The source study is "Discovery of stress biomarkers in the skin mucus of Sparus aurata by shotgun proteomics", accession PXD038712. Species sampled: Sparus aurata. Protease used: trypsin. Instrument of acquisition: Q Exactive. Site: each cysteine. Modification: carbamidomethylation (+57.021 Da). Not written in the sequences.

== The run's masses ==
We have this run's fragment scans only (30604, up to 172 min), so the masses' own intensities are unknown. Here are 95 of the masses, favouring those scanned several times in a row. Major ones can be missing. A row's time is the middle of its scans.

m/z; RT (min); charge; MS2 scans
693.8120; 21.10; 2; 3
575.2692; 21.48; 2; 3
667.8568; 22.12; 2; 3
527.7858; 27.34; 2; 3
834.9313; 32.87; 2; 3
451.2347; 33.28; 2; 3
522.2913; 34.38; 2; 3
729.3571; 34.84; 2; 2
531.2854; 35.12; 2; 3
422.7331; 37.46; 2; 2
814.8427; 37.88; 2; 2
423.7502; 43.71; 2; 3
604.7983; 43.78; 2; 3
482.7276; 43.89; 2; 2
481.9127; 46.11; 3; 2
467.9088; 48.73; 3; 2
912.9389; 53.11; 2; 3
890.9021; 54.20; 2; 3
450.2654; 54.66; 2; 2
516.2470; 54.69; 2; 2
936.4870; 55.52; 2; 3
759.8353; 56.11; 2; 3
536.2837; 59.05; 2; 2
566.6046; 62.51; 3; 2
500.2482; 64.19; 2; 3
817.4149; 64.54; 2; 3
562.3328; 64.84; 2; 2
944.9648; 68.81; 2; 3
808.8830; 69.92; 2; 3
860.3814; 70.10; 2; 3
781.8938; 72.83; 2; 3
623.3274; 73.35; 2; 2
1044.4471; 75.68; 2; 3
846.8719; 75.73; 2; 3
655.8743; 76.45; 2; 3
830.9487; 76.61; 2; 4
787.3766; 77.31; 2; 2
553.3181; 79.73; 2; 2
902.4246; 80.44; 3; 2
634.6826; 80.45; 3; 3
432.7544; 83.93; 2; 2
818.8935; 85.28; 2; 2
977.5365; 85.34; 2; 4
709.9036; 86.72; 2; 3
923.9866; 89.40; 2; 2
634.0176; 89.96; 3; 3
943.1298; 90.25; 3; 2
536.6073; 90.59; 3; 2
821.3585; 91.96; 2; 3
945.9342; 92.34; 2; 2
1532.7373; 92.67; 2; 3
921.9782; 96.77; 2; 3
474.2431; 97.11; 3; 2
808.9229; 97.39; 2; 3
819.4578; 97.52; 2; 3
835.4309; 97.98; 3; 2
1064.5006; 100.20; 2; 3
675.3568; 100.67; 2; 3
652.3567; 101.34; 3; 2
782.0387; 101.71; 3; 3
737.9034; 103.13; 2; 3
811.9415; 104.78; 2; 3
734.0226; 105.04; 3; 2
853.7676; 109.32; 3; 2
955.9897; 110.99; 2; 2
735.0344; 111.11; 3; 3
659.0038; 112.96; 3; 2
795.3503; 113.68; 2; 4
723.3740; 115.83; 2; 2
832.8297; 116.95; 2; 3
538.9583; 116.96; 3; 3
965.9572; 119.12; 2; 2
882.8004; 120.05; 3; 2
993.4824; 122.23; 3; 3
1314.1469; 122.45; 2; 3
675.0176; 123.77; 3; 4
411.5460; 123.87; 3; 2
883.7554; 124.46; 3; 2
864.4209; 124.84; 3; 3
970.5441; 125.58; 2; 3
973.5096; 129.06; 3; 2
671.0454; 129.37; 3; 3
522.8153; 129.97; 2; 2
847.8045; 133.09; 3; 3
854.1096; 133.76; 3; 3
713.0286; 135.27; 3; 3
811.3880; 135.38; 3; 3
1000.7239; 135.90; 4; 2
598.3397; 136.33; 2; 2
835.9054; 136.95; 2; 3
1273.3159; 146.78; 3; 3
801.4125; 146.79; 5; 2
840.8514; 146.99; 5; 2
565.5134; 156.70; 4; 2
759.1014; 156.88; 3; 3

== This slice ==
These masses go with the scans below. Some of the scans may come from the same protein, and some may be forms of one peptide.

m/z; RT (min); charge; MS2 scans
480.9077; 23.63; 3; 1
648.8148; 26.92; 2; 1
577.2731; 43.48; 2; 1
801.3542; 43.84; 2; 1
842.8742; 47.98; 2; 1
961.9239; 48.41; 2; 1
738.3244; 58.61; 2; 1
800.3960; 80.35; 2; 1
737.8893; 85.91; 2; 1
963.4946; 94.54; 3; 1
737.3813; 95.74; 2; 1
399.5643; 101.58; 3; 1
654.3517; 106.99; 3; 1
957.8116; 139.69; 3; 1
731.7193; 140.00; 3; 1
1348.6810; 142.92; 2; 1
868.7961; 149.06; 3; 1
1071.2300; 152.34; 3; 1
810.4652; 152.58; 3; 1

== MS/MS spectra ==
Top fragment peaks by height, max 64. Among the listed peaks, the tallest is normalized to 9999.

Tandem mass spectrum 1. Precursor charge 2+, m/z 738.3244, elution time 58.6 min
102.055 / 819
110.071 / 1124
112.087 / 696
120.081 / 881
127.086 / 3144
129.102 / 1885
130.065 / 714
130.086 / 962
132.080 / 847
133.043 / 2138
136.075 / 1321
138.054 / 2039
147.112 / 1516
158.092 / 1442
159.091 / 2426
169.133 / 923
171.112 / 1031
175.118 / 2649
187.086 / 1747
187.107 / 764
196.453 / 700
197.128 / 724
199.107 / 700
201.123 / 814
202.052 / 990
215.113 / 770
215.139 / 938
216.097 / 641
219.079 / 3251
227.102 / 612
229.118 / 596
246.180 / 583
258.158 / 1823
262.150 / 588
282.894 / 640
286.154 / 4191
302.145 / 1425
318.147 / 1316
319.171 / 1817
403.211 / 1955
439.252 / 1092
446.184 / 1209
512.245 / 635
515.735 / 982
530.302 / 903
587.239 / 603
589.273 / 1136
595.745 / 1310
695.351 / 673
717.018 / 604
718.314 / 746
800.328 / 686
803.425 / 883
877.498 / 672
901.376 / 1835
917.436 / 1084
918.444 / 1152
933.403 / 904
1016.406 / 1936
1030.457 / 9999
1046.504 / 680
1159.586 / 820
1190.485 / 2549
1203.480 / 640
Explained peaks:
| m/z | ion |
|---|---|
| 102.055 | Imm-E |
| 112.087 | Imm-R-NH3 |
| 133.043 | Imm-C(cam) |
| 158.092 | y1-NH3 |
| 159.091 | Imm-W |
| 175.118 | y1 |
| 258.158 | a2 |
| 286.154 | b2 |
| 403.211 | y3 |
| 446.184 | b3 |
| 515.735 | y9^2+ |
| 587.239 | y10-NH3^2+ |
| 589.273 | y5 |
| 595.745 | y10^2+ |
| 718.314 | y6 |
| 933.403 | y8 |
| 1030.457 | y9 |
| 1190.485 | y10 |
Top hit: VWCPTNEGEPMR
Estimated confidence: 99%
Protein: Ubiquitin protein ligase E3 component n-recognin 4 (UBR4, A0A671TLH6)

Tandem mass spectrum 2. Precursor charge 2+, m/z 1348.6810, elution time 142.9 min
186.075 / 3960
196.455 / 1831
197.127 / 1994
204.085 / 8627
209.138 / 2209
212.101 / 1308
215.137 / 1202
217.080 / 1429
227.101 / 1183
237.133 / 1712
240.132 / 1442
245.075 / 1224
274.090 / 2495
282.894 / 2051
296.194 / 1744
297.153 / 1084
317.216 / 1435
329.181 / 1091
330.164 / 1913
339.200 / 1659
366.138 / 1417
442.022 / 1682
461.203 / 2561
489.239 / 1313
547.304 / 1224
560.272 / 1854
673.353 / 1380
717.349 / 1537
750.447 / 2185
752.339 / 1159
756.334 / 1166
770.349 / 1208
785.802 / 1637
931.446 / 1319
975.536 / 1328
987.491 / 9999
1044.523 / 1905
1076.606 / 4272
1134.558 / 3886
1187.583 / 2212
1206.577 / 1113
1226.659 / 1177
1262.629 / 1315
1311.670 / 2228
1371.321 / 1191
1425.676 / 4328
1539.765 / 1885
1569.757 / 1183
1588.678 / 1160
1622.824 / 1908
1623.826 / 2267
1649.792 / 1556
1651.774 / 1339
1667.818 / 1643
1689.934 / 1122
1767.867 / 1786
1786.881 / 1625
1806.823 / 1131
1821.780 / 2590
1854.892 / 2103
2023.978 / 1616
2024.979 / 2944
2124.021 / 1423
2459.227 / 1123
Explained peaks:
| m/z | ion |
|---|---|
| 317.216 | y3 |
| 330.164 | SEL internal |
| 461.203 | b4 |
| 547.304 | y5 |
| 673.353 | b6 |
| 931.446 | b9 |
| 987.491 | y9 |
| 1134.558 | y10 |
| 1425.676 | y12 |
| 1649.792 | y14-NH3 |
| 2023.978 | y18 |
| 2024.979 | y18 isotope |
Top hit: IMSELVSNGVQIYQFPLDDETVAK
Estimated confidence: 90%
Protein: Septin (SEPTIN10, A0A671WK05)

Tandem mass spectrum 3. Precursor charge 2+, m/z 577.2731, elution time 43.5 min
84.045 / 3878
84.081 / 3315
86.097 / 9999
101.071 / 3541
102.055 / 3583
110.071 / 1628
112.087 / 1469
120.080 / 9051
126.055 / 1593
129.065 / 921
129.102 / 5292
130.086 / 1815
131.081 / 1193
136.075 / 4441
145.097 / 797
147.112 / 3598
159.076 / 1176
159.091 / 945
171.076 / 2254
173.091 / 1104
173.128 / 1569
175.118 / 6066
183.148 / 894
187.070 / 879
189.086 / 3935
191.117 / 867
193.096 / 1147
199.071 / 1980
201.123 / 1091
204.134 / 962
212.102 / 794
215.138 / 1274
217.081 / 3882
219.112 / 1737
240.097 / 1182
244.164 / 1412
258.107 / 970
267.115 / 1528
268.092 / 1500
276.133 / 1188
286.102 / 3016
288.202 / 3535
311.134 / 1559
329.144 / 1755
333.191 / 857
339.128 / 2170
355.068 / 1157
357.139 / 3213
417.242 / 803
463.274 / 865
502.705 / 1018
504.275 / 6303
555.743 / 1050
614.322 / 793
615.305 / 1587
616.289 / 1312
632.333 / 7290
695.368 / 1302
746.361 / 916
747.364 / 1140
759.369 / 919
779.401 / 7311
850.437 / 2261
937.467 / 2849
Explained peaks:
| m/z | ion |
|---|---|
| 84.045 | Imm-E-H2O |
| 86.097 | Imm-L/I |
| 101.071 | Imm-Q |
| 102.055 | a1 |
| 112.087 | Imm-R-NH3 |
| 120.080 | Imm-F |
| 131.081 | SA-CO internal |
| 159.076 | SA internal |
| 175.118 | y1 |
| 189.086 | a2 |
| 191.117 | AF-CO internal |
| 199.071 | b2-H2O |
| 217.081 | b2 |
| 219.112 | AF internal |
| 276.133 | FQ internal |
| 286.102 | b3-H2O |
| 288.202 | y2 |
| 357.139 | b4-H2O |
| 417.242 | y3 |
| 504.275 | y4 |
| 614.322 | y5-H2O |
| 615.305 | y5-NH3 |
| 632.333 | y5 |
| 779.401 | y6 |
| 850.437 | y7 |
| 937.467 | y8 |
Top hit: ESSAFQSELR
Estimated confidence: 90%
Protein: Ubiquitin protein ligase E3 component n-recognin 4 (UBR4, A0A671TLH6)

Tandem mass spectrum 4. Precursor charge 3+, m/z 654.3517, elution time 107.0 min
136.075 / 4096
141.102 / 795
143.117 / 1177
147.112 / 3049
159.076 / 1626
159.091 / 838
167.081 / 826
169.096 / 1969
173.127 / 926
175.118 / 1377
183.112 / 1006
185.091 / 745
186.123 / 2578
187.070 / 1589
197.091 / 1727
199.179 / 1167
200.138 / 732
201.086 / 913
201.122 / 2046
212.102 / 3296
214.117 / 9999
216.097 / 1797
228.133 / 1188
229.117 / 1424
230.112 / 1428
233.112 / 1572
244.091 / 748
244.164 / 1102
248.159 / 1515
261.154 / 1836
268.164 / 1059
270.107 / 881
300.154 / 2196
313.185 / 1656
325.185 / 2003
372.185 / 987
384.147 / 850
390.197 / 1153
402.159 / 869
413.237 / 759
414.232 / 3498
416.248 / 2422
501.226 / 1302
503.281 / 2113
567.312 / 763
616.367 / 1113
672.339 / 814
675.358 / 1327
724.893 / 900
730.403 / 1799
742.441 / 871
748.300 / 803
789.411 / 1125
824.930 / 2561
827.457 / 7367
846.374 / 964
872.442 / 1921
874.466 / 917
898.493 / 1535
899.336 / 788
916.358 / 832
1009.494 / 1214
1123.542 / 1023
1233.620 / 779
Explained peaks:
| m/z | ion |
|---|---|
| 147.112 | y1 |
| 186.123 | a2 |
| 197.091 | b2-NH3 |
| 214.117 | b2 |
| 244.091 | GAD internal |
| 248.159 | y2 |
| 300.154 | VAE internal |
| 313.185 | b3 |
| 413.237 | AEVL internal |
| 416.248 | y4 |
| 675.358 | y13^2+ |
| 724.893 | y14^2+ |
| 789.411 | y15^2+ |
| 824.930 | y16^2+ |
| 872.442 | y9 |
| 874.466 | y17^2+ |
| 1009.494 | y10 |
| 1123.542 | y11 |
Top hit: VNVAEVLLNHGADVNPATK
Estimated confidence: 99%
Protein: Ankyrin 3 (ANK3, A0A671Z1N5)
Further peaks fit a co-eluting peptide: DATNVGDEGGFAPNILENK (3+, m/z 654.32): b2 187.070, y2 261.154, y3 390.197, b4 402.159, b5 501.226, y4 503.281, y5 616.367, y6 730.403, y7 827.457, y8 898.493, b10 916.358

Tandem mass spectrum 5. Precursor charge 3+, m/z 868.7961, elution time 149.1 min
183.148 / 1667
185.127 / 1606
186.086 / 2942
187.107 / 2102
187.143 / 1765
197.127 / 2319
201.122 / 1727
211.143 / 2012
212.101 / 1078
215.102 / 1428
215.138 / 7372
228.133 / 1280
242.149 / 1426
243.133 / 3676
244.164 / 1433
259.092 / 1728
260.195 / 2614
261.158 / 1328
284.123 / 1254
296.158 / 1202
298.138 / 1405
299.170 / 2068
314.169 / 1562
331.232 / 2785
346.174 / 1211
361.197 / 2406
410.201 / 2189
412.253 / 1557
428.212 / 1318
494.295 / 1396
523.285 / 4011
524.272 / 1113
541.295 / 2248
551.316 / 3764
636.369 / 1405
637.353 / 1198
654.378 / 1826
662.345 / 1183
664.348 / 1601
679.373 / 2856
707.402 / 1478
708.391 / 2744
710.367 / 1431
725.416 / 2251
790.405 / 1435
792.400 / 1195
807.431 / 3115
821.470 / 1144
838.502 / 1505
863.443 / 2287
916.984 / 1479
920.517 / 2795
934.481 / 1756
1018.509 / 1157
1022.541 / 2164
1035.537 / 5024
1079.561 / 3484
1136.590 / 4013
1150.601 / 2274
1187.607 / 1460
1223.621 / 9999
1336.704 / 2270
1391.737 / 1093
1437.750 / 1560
Explained peaks:
| m/z | ion |
|---|---|
| 185.127 | IA internal |
| 186.086 | AN internal |
| 201.122 | LS internal |
| 215.138 | a2 |
| 228.133 | NL internal |
| 242.149 | LQ internal |
| 243.133 | b2 |
| 259.092 | EE internal |
| 260.195 | y2 |
| 296.158 | b3-H2O |
| 299.170 | IAN internal |
| 314.169 | b3 |
| 331.232 | y3 |
| 410.201 | b4-H2O |
| 412.253 | IANL internal |
| 428.212 | b4 |
| 494.295 | y4 |
| 523.285 | b5-H2O |
| 524.272 | b5-NH3 |
| 541.295 | b5 |
| 551.316 | y5 |
| 636.369 | b6-H2O |
| 637.353 | b6-NH3 |
| 654.378 | b6 |
| 662.345 | y6-NH3 |
| 679.373 | y6 |
| 707.402 | b7-H2O |
| 708.391 | b7-NH3 |
| 710.367 | y13-H2O^2+ |
| 725.416 | b7 |
| 790.405 | y7-NH3 |
| 807.431 | y7 |
| 821.470 | b8-NH3 |
| 838.502 | b8 |
| 920.517 | y8 |
| 1018.509 | y9-NH3 |
| 1035.537 | y9 |
| 1079.561 | b10-NH3 |
| 1136.590 | y10 |
| 1150.601 | b11-NH3 |
| 1223.621 | y11 |
| 1336.704 | y12 |
| 1437.750 | y13 |
Top hit: EIANLLALEEATLSTDLQQGYALK
Estimated confidence: 99%
Protein: Ubiquitin protein ligase E3 component n-recognin 4 (UBR4, A0A671TLH6)

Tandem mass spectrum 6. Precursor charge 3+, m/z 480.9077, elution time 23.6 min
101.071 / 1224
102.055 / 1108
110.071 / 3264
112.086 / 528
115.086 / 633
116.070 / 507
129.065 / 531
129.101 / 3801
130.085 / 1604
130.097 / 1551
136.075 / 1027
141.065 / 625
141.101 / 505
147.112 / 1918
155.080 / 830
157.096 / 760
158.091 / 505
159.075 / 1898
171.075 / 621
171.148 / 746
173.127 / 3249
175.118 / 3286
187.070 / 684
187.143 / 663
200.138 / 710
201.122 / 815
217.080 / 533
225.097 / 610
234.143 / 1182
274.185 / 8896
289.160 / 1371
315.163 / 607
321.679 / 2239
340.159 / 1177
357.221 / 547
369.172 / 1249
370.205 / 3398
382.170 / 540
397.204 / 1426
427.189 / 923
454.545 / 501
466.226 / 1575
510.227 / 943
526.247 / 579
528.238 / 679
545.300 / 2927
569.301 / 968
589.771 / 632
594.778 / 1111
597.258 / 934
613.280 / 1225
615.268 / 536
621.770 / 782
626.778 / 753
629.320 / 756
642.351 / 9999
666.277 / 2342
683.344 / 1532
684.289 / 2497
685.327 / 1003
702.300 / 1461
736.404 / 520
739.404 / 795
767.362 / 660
Explained peaks:
| m/z | ion |
|---|---|
| 110.071 | Imm-H |
| 112.086 | Imm-R-NH3 |
| 129.101 | GV-CO internal |
| 155.080 | PG internal |
| 157.096 | GV internal |
| 158.091 | y1-NH3 |
| 175.118 | y1 |
| 225.097 | HS internal |
| 274.185 | y2 |
| 321.679 | y6^2+ |
| 340.159 | b3 |
| 369.172 | SSPP internal |
| 370.205 | y7^2+ |
| 427.189 | b4 |
| 466.226 | PPGVD internal |
| 510.227 | b5-H2O |
| 528.238 | b5 |
| 545.300 | y5 |
| 597.258 | b6-H2O |
| 615.268 | b6 |
| 642.351 | y6 |
| 684.289 | b7-H2O |
| 702.300 | b7 |
| 739.404 | y7 |
Top hit: TTHSTSSPPGVDVR
Estimated confidence: 99%
Protein: Group XV phospholipase A2 (PLA2G15, A0A023I9C4)

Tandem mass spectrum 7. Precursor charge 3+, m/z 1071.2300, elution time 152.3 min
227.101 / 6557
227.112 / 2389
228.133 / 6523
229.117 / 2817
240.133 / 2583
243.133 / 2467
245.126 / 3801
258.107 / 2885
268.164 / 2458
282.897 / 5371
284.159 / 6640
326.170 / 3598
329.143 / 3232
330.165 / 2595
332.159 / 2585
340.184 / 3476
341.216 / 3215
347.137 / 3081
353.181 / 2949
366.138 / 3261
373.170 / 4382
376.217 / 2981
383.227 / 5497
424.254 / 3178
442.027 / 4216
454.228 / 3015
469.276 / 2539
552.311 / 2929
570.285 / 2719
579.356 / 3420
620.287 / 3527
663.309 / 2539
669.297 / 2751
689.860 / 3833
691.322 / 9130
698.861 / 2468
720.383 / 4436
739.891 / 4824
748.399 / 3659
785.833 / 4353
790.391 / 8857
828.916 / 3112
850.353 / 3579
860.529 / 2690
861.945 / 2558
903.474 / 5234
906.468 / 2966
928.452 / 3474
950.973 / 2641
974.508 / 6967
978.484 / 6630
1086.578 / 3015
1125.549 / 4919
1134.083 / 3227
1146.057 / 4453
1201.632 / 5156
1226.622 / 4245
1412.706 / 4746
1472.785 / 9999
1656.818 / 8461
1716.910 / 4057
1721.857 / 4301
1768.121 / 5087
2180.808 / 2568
Explained peaks:
| m/z | ion |
|---|---|
| 329.143 | AEQ internal |
| 341.216 | QLV internal |
| 347.137 | MNT internal |
| 353.181 | b3-NH3 |
| 469.276 | b4 |
| 579.356 | b5-H2O |
| 620.287 | y5 |
| 689.860 | b12-H2O^2+ |
| 691.322 | y6 |
| 698.861 | b12^2+ |
| 739.891 | b13-NH3^2+ |
| 748.399 | b13^2+ |
| 790.391 | y7 |
| 861.945 | b15-NH3^2+ |
| 903.474 | y8 |
| 974.508 | y9 |
| 1201.632 | y11 |
| 1472.785 | y14 |
| 1716.910 | y16 |
Top hit: QQLVKPEMNTLNVMLGTLNLALVAEQESK
Estimated confidence: 90%
Protein: Ubiquitin protein ligase E3 component n-recognin 4 (UBR4, A0A671TLH6)

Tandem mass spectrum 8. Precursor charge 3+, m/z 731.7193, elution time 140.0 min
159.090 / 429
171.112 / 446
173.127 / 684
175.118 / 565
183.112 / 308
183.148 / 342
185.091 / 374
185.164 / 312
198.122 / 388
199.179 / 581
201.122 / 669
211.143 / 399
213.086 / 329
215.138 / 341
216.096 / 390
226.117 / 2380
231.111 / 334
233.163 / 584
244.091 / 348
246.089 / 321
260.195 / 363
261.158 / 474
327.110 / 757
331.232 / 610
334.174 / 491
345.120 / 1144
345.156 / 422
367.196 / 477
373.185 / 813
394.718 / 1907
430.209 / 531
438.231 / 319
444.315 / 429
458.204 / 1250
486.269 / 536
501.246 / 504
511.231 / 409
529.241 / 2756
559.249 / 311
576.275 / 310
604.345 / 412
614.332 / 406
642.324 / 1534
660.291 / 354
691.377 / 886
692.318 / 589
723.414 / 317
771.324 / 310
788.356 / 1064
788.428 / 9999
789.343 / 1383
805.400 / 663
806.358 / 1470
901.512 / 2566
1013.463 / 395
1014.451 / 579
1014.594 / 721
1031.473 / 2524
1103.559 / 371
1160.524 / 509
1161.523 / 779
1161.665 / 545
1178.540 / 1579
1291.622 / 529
Explained peaks: none made
Top hit: unknown

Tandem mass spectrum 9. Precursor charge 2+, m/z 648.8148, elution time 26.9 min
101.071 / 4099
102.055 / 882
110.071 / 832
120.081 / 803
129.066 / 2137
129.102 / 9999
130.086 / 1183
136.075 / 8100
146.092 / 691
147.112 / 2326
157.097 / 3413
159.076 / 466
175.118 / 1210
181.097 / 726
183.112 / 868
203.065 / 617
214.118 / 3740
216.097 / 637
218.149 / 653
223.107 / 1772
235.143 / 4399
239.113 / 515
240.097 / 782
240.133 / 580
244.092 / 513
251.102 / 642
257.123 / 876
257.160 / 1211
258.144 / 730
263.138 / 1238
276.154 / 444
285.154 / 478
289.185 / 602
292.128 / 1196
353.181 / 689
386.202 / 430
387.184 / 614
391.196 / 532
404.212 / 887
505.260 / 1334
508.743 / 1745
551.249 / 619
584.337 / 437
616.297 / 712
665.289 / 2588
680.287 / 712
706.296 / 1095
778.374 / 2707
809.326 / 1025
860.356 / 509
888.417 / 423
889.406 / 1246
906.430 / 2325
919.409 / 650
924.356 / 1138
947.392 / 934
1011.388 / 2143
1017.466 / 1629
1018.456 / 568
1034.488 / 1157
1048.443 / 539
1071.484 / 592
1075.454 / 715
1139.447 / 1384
Explained peaks:
| m/z | ion |
|---|---|
| 101.071 | Imm-Q |
| 102.055 | Imm-E |
| 129.102 | y1-H2O |
| 130.086 | y1-NH3 |
| 136.075 | Imm-Y |
| 147.112 | y1 |
| 235.143 | a2 |
| 258.144 | y2-H2O |
| 263.138 | b2 |
| 276.154 | y2 |
| 386.202 | y3-H2O |
| 387.184 | y3-NH3 |
| 391.196 | b3 |
| 404.212 | y3 |
| 505.260 | y4 |
| 508.743 | y8-H2O^2+ |
| 665.289 | y5 |
| 778.374 | y6 |
| 888.417 | y7-H2O |
| 889.406 | y7-NH3 |
| 906.430 | y7 |
| 1017.466 | y8-NH3 |
| 1034.488 | y8 |
Top hit: VYQQLCTQEK
Estimated confidence: 99%
Protein: Conserved oligomeric Golgi complex subunit 4 (COG4, A0A671UC72)

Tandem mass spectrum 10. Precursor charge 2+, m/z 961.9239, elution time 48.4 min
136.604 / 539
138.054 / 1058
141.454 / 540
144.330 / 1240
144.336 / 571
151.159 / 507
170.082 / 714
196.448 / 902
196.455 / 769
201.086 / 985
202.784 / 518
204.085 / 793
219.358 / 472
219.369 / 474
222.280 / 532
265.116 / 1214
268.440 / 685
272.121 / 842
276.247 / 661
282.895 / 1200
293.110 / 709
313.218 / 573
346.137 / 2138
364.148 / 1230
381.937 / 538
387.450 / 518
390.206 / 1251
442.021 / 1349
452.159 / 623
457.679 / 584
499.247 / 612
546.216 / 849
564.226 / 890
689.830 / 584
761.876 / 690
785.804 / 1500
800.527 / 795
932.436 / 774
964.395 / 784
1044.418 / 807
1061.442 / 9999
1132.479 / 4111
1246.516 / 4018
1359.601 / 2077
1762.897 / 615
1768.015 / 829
Explained peaks:
| m/z | ion |
|---|---|
| 201.086 | AE internal |
| 265.116 | a2 |
| 272.121 | AAE internal |
| 293.110 | b2 |
| 346.137 | b3-H2O |
| 364.148 | b3 |
| 390.206 | y3 |
| 546.216 | b5-H2O |
| 564.226 | b5 |
| 964.395 | y8 |
| 1044.418 | y9-NH3 |
| 1061.442 | y9 |
| 1132.479 | y10 |
| 1246.516 | y11 |
| 1359.601 | y12 |
Top hit: EYAAELNAPSQDEDSQR
Estimated confidence: 99%
Protein: RNA binding motif protein 25b (RBM25, A0A671U943)

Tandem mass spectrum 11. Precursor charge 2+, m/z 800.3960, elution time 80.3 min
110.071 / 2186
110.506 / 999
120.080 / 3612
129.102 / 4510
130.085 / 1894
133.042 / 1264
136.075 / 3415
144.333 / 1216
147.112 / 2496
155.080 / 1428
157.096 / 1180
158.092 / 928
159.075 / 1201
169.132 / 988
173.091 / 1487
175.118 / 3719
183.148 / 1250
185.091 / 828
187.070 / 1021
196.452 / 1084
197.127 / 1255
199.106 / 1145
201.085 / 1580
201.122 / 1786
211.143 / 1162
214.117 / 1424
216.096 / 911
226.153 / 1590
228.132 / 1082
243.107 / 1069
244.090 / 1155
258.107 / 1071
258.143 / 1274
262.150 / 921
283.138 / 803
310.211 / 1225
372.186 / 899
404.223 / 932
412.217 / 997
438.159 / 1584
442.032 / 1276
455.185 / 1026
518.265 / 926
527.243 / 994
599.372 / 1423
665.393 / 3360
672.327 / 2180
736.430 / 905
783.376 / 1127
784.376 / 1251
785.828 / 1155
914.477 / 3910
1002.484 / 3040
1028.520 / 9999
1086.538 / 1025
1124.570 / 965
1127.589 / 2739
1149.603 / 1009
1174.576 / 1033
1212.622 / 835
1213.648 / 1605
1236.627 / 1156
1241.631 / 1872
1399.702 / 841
Explained peaks:
| m/z | ion |
|---|---|
| 158.092 | y1-NH3 |
| 173.091 | a2 |
| 175.118 | y1 |
| 201.085 | b2 |
| 258.107 | b3 |
| 372.186 | GTNV internal |
| 404.223 | y3 |
| 455.185 | b5-H2O |
| 518.265 | y4 |
| 784.376 | y6-NH3 |
| 914.477 | y7 |
| 1028.520 | y8 |
| 1127.589 | y9 |
| 1241.631 | y10 |
| 1399.702 | y12 |
Top hit: AEGTNVNLPWNQTR
Estimated confidence: 99%
Protein: Protein deacetylase HDAC6 (hdac6, A0A671XG12)

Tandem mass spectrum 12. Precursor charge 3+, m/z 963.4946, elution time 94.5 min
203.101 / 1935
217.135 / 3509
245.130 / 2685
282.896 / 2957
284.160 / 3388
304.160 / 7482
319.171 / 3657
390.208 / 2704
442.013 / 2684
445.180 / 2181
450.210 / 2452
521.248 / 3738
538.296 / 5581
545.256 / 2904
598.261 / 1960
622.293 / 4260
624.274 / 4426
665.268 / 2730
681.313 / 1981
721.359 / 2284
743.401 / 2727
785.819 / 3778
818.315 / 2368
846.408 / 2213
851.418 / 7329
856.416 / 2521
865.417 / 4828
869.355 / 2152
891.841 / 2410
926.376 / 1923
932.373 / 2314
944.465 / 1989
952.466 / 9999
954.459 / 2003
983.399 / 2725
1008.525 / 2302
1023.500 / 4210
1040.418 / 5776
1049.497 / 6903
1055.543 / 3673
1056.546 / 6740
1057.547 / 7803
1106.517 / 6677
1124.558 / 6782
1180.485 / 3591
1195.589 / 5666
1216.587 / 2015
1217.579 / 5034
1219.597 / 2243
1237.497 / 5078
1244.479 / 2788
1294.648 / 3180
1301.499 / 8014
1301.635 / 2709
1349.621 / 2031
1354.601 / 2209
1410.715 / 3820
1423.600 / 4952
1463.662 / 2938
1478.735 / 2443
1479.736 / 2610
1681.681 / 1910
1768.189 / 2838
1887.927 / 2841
Explained peaks:
| m/z | ion |
|---|---|
| 203.101 | b2 |
| 284.160 | b3-H2O |
| 304.160 | y2 |
| 545.256 | b5 |
| 681.313 | y5 |
| 851.418 | y7 |
| 944.465 | y19^2+ |
| 952.466 | y8 |
| 1008.525 | y20^2+ |
| 1023.500 | y9 |
| 1056.546 | y21-NH3^2+ |
| 1124.558 | y10 |
| 1195.589 | y11 |
| 1294.648 | y12 |
| 1410.715 | b14 |
| 1478.735 | y14 |
| 1479.736 | y14 isotope |
| 1887.927 | y19 |
Top hit: TTVNEQSIKPSGPAPSVATATGLVYDER
Estimated confidence: 90%
Protein: Protein deacetylase HDAC6 (hdac6, A0A671XG12)

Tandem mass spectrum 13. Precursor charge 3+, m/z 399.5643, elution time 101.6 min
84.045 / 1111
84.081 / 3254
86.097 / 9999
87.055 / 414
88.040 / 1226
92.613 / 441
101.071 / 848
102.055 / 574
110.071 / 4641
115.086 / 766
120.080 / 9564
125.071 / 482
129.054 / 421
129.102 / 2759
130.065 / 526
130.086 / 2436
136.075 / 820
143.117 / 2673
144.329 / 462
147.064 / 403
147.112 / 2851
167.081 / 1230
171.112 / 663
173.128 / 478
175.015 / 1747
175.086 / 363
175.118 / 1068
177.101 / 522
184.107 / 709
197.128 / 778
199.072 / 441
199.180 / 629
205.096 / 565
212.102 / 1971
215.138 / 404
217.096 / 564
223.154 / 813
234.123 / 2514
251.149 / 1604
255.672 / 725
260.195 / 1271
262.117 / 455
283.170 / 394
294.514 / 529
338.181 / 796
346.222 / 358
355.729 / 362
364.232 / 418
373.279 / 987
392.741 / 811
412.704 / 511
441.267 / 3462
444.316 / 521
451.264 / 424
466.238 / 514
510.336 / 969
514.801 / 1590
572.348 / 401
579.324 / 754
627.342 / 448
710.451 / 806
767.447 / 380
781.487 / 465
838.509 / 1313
Explained peaks:
| m/z | ion |
|---|---|
| 84.081 | Imm-K-NH3 |
| 86.097 | Imm-L/I |
| 87.055 | Imm-N |
| 110.071 | Imm-H |
| 120.080 | Imm-F |
| 129.102 | y1-H2O |
| 130.086 | y1-NH3 |
| 147.112 | y1 |
| 177.101 | FG-CO internal |
| 184.107 | a2 |
| 205.096 | FG internal |
| 212.102 | b2 |
| 223.154 | LH-CO internal |
| 234.123 | NF-CO internal |
| 251.149 | LH internal |
| 255.672 | y4^2+ |
| 260.195 | y2 |
| 262.117 | NF internal |
| 338.181 | SLH internal |
| 355.729 | y6^2+ |
| 364.232 | LHI internal |
| 373.279 | y3 |
| 412.704 | b8^2+ |
| 451.264 | SLHI internal |
| 510.336 | y4 |
| 710.451 | y6 |
| 781.487 | y7 |
| 838.509 | y8 |
Top hit: PNFGASLHILK
Estimated confidence: 99%
Protein: Galactocerebrosidase (GALC, A0A671XEL4)

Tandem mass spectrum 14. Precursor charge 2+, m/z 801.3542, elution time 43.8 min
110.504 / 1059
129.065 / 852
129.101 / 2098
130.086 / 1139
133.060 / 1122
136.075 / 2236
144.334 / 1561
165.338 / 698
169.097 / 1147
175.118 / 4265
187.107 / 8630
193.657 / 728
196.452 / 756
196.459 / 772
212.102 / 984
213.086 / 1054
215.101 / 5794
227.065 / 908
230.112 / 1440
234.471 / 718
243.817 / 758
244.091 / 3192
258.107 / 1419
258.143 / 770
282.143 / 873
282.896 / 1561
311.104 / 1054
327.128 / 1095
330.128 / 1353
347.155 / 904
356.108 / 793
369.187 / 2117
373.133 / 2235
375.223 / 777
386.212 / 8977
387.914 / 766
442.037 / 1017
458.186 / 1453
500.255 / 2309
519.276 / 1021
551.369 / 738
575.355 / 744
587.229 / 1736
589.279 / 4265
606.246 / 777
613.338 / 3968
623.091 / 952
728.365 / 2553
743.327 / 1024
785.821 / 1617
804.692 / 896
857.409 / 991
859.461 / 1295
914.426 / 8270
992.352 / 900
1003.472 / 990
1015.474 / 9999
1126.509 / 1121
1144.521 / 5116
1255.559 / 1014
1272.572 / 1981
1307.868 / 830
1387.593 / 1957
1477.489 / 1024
Explained peaks:
| m/z | ion |
|---|---|
| 175.118 | y1 |
| 187.107 | a2 |
| 212.102 | NP internal |
| 215.101 | b2 |
| 230.112 | QE-CO internal |
| 244.091 | DQ internal |
| 258.107 | QE internal |
| 330.128 | b3 |
| 369.187 | y3-NH3 |
| 373.133 | DQE internal |
| 386.212 | y3 |
| 458.186 | b4 |
| 500.255 | y4 |
| 587.229 | b5 |
| 613.338 | y5 |
| 728.365 | y6 |
| 857.409 | y7 |
| 914.426 | y8 |
| 1015.474 | y9 |
| 1126.509 | y10-H2O |
| 1144.521 | y10 |
| 1255.559 | y11-NH3 |
| 1272.572 | y11 |
| 1387.593 | y12 |
Top hit: DVDQETGEDLNPNR
Estimated confidence: 99%
Protein: ATP-dependent RNA helicase DHX8 (DHX8, A0A671XP55)

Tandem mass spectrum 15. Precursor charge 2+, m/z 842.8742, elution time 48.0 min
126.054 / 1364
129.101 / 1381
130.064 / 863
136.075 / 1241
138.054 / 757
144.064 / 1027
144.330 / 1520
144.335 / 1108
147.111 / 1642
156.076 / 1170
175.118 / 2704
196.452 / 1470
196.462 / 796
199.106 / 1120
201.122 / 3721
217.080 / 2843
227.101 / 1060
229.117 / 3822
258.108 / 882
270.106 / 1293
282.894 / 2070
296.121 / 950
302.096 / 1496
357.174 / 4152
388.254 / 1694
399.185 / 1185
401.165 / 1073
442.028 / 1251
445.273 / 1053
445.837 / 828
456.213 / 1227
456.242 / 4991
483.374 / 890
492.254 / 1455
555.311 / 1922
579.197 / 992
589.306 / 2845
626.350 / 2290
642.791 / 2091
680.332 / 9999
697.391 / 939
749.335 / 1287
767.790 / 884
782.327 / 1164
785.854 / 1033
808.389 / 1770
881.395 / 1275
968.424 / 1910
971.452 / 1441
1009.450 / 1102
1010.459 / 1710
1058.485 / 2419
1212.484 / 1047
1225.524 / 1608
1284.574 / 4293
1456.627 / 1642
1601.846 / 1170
Explained peaks:
| m/z | ion |
|---|---|
| 136.075 | Imm-Y |
| 175.118 | y1 |
| 201.122 | a2 |
| 229.117 | b2 |
| 270.106 | GDP internal |
| 302.096 | EGD internal |
| 401.165 | b4 |
| 642.791 | y11^2+ |
| 680.332 | y6 |
| 808.389 | y7 |
| 971.452 | y8 |
| 1058.485 | y9 |
| 1284.574 | y11 |
| 1456.627 | y13 |
Top hit: VEGDPESYQPGSTYR
Estimated confidence: 99%
Protein: Spondin-1 (SPON1, A0A671UFC6)

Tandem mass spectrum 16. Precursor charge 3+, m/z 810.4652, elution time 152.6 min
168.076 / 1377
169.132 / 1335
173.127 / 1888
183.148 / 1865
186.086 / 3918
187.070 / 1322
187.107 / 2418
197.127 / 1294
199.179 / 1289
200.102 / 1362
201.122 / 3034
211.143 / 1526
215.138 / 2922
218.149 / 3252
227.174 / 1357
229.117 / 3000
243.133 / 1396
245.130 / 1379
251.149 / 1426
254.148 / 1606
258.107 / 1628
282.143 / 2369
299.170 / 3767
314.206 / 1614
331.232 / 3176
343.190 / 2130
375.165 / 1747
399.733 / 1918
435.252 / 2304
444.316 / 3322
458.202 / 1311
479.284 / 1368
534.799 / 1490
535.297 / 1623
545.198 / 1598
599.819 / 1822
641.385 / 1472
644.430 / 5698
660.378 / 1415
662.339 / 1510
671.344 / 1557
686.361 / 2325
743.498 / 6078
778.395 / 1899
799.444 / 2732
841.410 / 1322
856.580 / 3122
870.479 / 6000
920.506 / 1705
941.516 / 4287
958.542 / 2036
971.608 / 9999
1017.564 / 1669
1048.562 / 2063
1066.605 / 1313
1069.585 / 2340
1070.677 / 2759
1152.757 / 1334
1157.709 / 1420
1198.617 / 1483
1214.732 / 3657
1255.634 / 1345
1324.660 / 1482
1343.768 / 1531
Explained peaks:
| m/z | ion |
|---|---|
| 168.076 | b2-H2O |
| 183.148 | PI-CO internal |
| 186.086 | b2 |
| 187.070 | EG internal |
| 187.107 | SV internal |
| 199.179 | LL-CO internal |
| 200.102 | AQ internal |
| 201.122 | y2-NH3 |
| 211.143 | PI internal |
| 218.149 | y2 |
| 227.174 | LL internal |
| 229.117 | DL internal |
| 251.149 | IH internal |
| 258.107 | QE internal |
| 282.143 | b3-NH3 |
| 299.170 | b3 |
| 314.206 | y3-NH3 |
| 331.232 | y3 |
| 343.190 | b7-H2O^2+ |
| 399.733 | b8-H2O^2+ |
| 435.252 | b9-H2O^2+ |
| 444.316 | y4 |
| 534.799 | b11-H2O^2+ |
| 535.297 | b11-H2O^2+ isotope |
| 644.430 | y6 |
| 671.344 | b14-H2O^2+ |
| 686.361 | b7-NH3 |
| 743.498 | y7 |
| 778.395 | b16-H2O^2+ |
| 799.444 | b8-NH3 |
| 856.580 | y8 |
| 870.479 | b9-NH3 |
| 941.516 | b10-NH3 |
| 958.542 | b10 |
| 971.608 | y9 |
| 1070.677 | y10 |
| 1157.709 | y11 |
| 1198.617 | b12-NH3 |
| 1214.732 | y12 |
| 1255.634 | b13-NH3 |
| 1343.768 | y13 |
Top hit: QGIGPIHLAAQEGSVDLVSLLLAK
Estimated confidence: 99%
Protein: Ankyrin 3 (ANK3, A0A671Z1N5)

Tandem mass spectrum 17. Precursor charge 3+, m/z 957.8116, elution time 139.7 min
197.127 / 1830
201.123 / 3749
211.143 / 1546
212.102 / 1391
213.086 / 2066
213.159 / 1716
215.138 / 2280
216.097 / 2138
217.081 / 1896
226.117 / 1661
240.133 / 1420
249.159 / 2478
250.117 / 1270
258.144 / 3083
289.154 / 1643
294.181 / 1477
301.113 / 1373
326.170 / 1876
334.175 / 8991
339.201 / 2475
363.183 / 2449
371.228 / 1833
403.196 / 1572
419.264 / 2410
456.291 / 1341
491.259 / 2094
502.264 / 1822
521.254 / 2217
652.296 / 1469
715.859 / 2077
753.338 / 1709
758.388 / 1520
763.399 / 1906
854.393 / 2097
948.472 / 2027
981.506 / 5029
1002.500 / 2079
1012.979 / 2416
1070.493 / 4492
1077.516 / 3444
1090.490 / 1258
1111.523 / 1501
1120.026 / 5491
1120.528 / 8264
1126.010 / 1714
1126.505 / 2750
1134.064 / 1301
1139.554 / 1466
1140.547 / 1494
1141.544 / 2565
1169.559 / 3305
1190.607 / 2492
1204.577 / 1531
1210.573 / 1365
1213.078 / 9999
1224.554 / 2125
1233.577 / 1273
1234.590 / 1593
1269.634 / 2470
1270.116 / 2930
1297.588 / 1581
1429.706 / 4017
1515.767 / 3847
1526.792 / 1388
Explained peaks:
| m/z | ion |
|---|---|
| 258.144 | y2-H2O |
| 334.175 | b3 |
| 363.183 | y3 |
| 521.254 | y5 |
| 652.296 | y6 |
| 753.338 | y7 |
| 854.393 | y8 |
| 1012.979 | y18^2+ |
| 1070.493 | y19^2+ |
| 1111.523 | y20-NH3^2+ |
| 1120.026 | y20^2+ |
| 1120.528 | y20^2+ isotope |
| 1169.559 | y21^2+ |
| 1204.577 | y22-NH3^2+ |
| 1213.078 | y22^2+ |
Top hit: LGYISVVDTLRPMTDENLTTMSASEK
Estimated confidence: 90%
Protein: Ankyrin 3 (ANK3, A0A671Z1N5)

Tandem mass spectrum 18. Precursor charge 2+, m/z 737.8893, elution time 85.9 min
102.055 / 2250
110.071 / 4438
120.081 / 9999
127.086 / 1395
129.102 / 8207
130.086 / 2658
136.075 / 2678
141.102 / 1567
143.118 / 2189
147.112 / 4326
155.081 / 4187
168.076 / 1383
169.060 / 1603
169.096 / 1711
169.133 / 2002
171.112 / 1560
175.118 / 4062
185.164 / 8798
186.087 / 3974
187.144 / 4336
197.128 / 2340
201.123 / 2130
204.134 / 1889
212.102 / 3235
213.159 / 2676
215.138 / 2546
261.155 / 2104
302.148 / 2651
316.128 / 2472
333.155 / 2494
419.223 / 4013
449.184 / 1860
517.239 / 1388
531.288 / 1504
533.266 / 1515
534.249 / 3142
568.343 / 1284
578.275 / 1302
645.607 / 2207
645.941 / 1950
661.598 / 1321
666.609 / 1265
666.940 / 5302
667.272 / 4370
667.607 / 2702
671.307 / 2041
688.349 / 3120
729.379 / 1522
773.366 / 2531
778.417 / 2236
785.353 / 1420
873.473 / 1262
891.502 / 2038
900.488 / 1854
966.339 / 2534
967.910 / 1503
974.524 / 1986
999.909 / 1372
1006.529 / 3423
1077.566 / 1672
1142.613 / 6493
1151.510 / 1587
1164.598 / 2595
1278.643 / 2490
Explained peaks:
| m/z | ion |
|---|---|
| 120.081 | Imm-F |
| 168.076 | b2-H2O |
| 169.060 | b2-NH3 |
| 175.118 | y1 |
| 186.087 | b2 |
| 302.148 | GFP internal |
| 316.128 | b3-NH3 |
| 333.155 | b3 |
| 531.288 | y4 |
| 873.473 | y7 |
| 974.524 | y8 |
| 1142.613 | y10 |
Top hit: QGFPATTLQDIQR
Estimated confidence: 99%
Protein: Conserved oligomeric Golgi complex subunit 4 (COG4, A0A671UC72)

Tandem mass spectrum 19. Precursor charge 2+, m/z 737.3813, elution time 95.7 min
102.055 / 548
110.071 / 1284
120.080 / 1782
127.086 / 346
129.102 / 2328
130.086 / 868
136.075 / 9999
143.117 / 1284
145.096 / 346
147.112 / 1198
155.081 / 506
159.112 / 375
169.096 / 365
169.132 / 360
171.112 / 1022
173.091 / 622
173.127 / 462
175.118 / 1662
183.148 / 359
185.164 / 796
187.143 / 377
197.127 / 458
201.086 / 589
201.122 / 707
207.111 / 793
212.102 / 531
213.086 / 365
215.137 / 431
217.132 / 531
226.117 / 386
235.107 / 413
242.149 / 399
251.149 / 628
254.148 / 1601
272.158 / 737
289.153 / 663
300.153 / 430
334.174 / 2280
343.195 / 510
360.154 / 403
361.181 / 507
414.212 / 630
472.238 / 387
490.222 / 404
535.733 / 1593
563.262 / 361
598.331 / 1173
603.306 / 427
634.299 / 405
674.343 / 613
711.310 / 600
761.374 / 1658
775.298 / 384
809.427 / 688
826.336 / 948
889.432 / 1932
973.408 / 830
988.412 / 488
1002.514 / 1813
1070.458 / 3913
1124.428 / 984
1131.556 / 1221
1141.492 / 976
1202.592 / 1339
Explained peaks:
| m/z | ion |
|---|---|
| 102.055 | Imm-E |
| 145.096 | a2 |
| 155.081 | b2-H2O |
| 173.091 | b2 |
| 175.118 | y1 |
| 254.148 | b3-H2O |
| 272.158 | b3 |
| 300.153 | VAE internal |
| 343.195 | b4 |
| 361.181 | y3 |
| 472.238 | b5 |
| 490.222 | y4 |
| 603.306 | y5 |
| 674.343 | y6 |
| 761.374 | y7 |
| 889.432 | y8 |
| 1002.514 | y9 |
| 1131.556 | y10 |
| 1202.592 | y11 |
Top hit: ATVAELQSALEADR
Estimated confidence: 99%
Protein: Rho GTPase activating protein 25 (arhgap25, A0A671XSM3)

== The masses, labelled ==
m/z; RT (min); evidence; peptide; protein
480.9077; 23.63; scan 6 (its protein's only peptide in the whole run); TTHSTSSPPGVDVR; PLA2G15 (rests on one peptide)
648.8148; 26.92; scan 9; VYQQLCTQEK; COG4
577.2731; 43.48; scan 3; ESSAFQSELR; UBR4
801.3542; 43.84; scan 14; DVDQETGEDLNPNR; DHX8
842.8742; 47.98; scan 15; VEGDPESYQPGSTYR; SPON1
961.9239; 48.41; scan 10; EYAAELNAPSQDEDSQR; RBM25
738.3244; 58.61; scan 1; VWCPTNEGEPMR; UBR4
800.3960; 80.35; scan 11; AEGTNVNLPWNQTR; hdac6
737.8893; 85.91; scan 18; QGFPATTLQDIQR; COG4
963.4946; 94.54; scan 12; TTVNEQSIKPSGPAPSVATATGLVYDER; hdac6
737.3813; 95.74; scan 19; ATVAELQSALEADR; arhgap25
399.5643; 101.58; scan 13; PNFGASLHILK; GALC
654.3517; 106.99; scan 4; VNVAEVLLNHGADVNPATK; ANK3
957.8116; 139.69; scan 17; LGYISVVDTLRPMTDENLTTMSASEK; ANK3
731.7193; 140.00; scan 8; no label; -
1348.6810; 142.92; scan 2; IMSELVSNGVQIYQFPLDDETVAK; SEPTIN10
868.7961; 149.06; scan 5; EIANLLALEEATLSTDLQQGYALK; UBR4
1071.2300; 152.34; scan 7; QQLVKPEMNTLNVMLGTLNLALVAEQESK; UBR4
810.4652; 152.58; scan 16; QGIGPIHLAAQEGSVDLVSLLLAK; ANK3

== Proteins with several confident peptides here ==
- Scans 1, 3, 5 and 7: 4 peptides of Ubiquitin protein ligase E3 component n-recognin 4 (UBR4, A0A671TLH6). These scans cover residues 1708-1717, 4159-4182, 4371-4382 and 4466-4494 of its 5093 residues.
- Scans 4, 16 and 17: 3 peptides of Ankyrin 3 (ANK3, A0A671Z1N5). These scans cover residues 634-657, 681-699 and 777-802 of its 3935 residues.
- Scans 9 and 18: 2 peptides of Conserved oligomeric Golgi complex subunit 4 (COG4, A0A671UC72). These scans cover residues 37-46 and 488-500 of its 773 residues.
- Scans 11 and 12: 2 peptides of Protein deacetylase HDAC6 (hdac6, A0A671XG12). These scans cover residues 293-306 and 447-474 of its 1111 residues.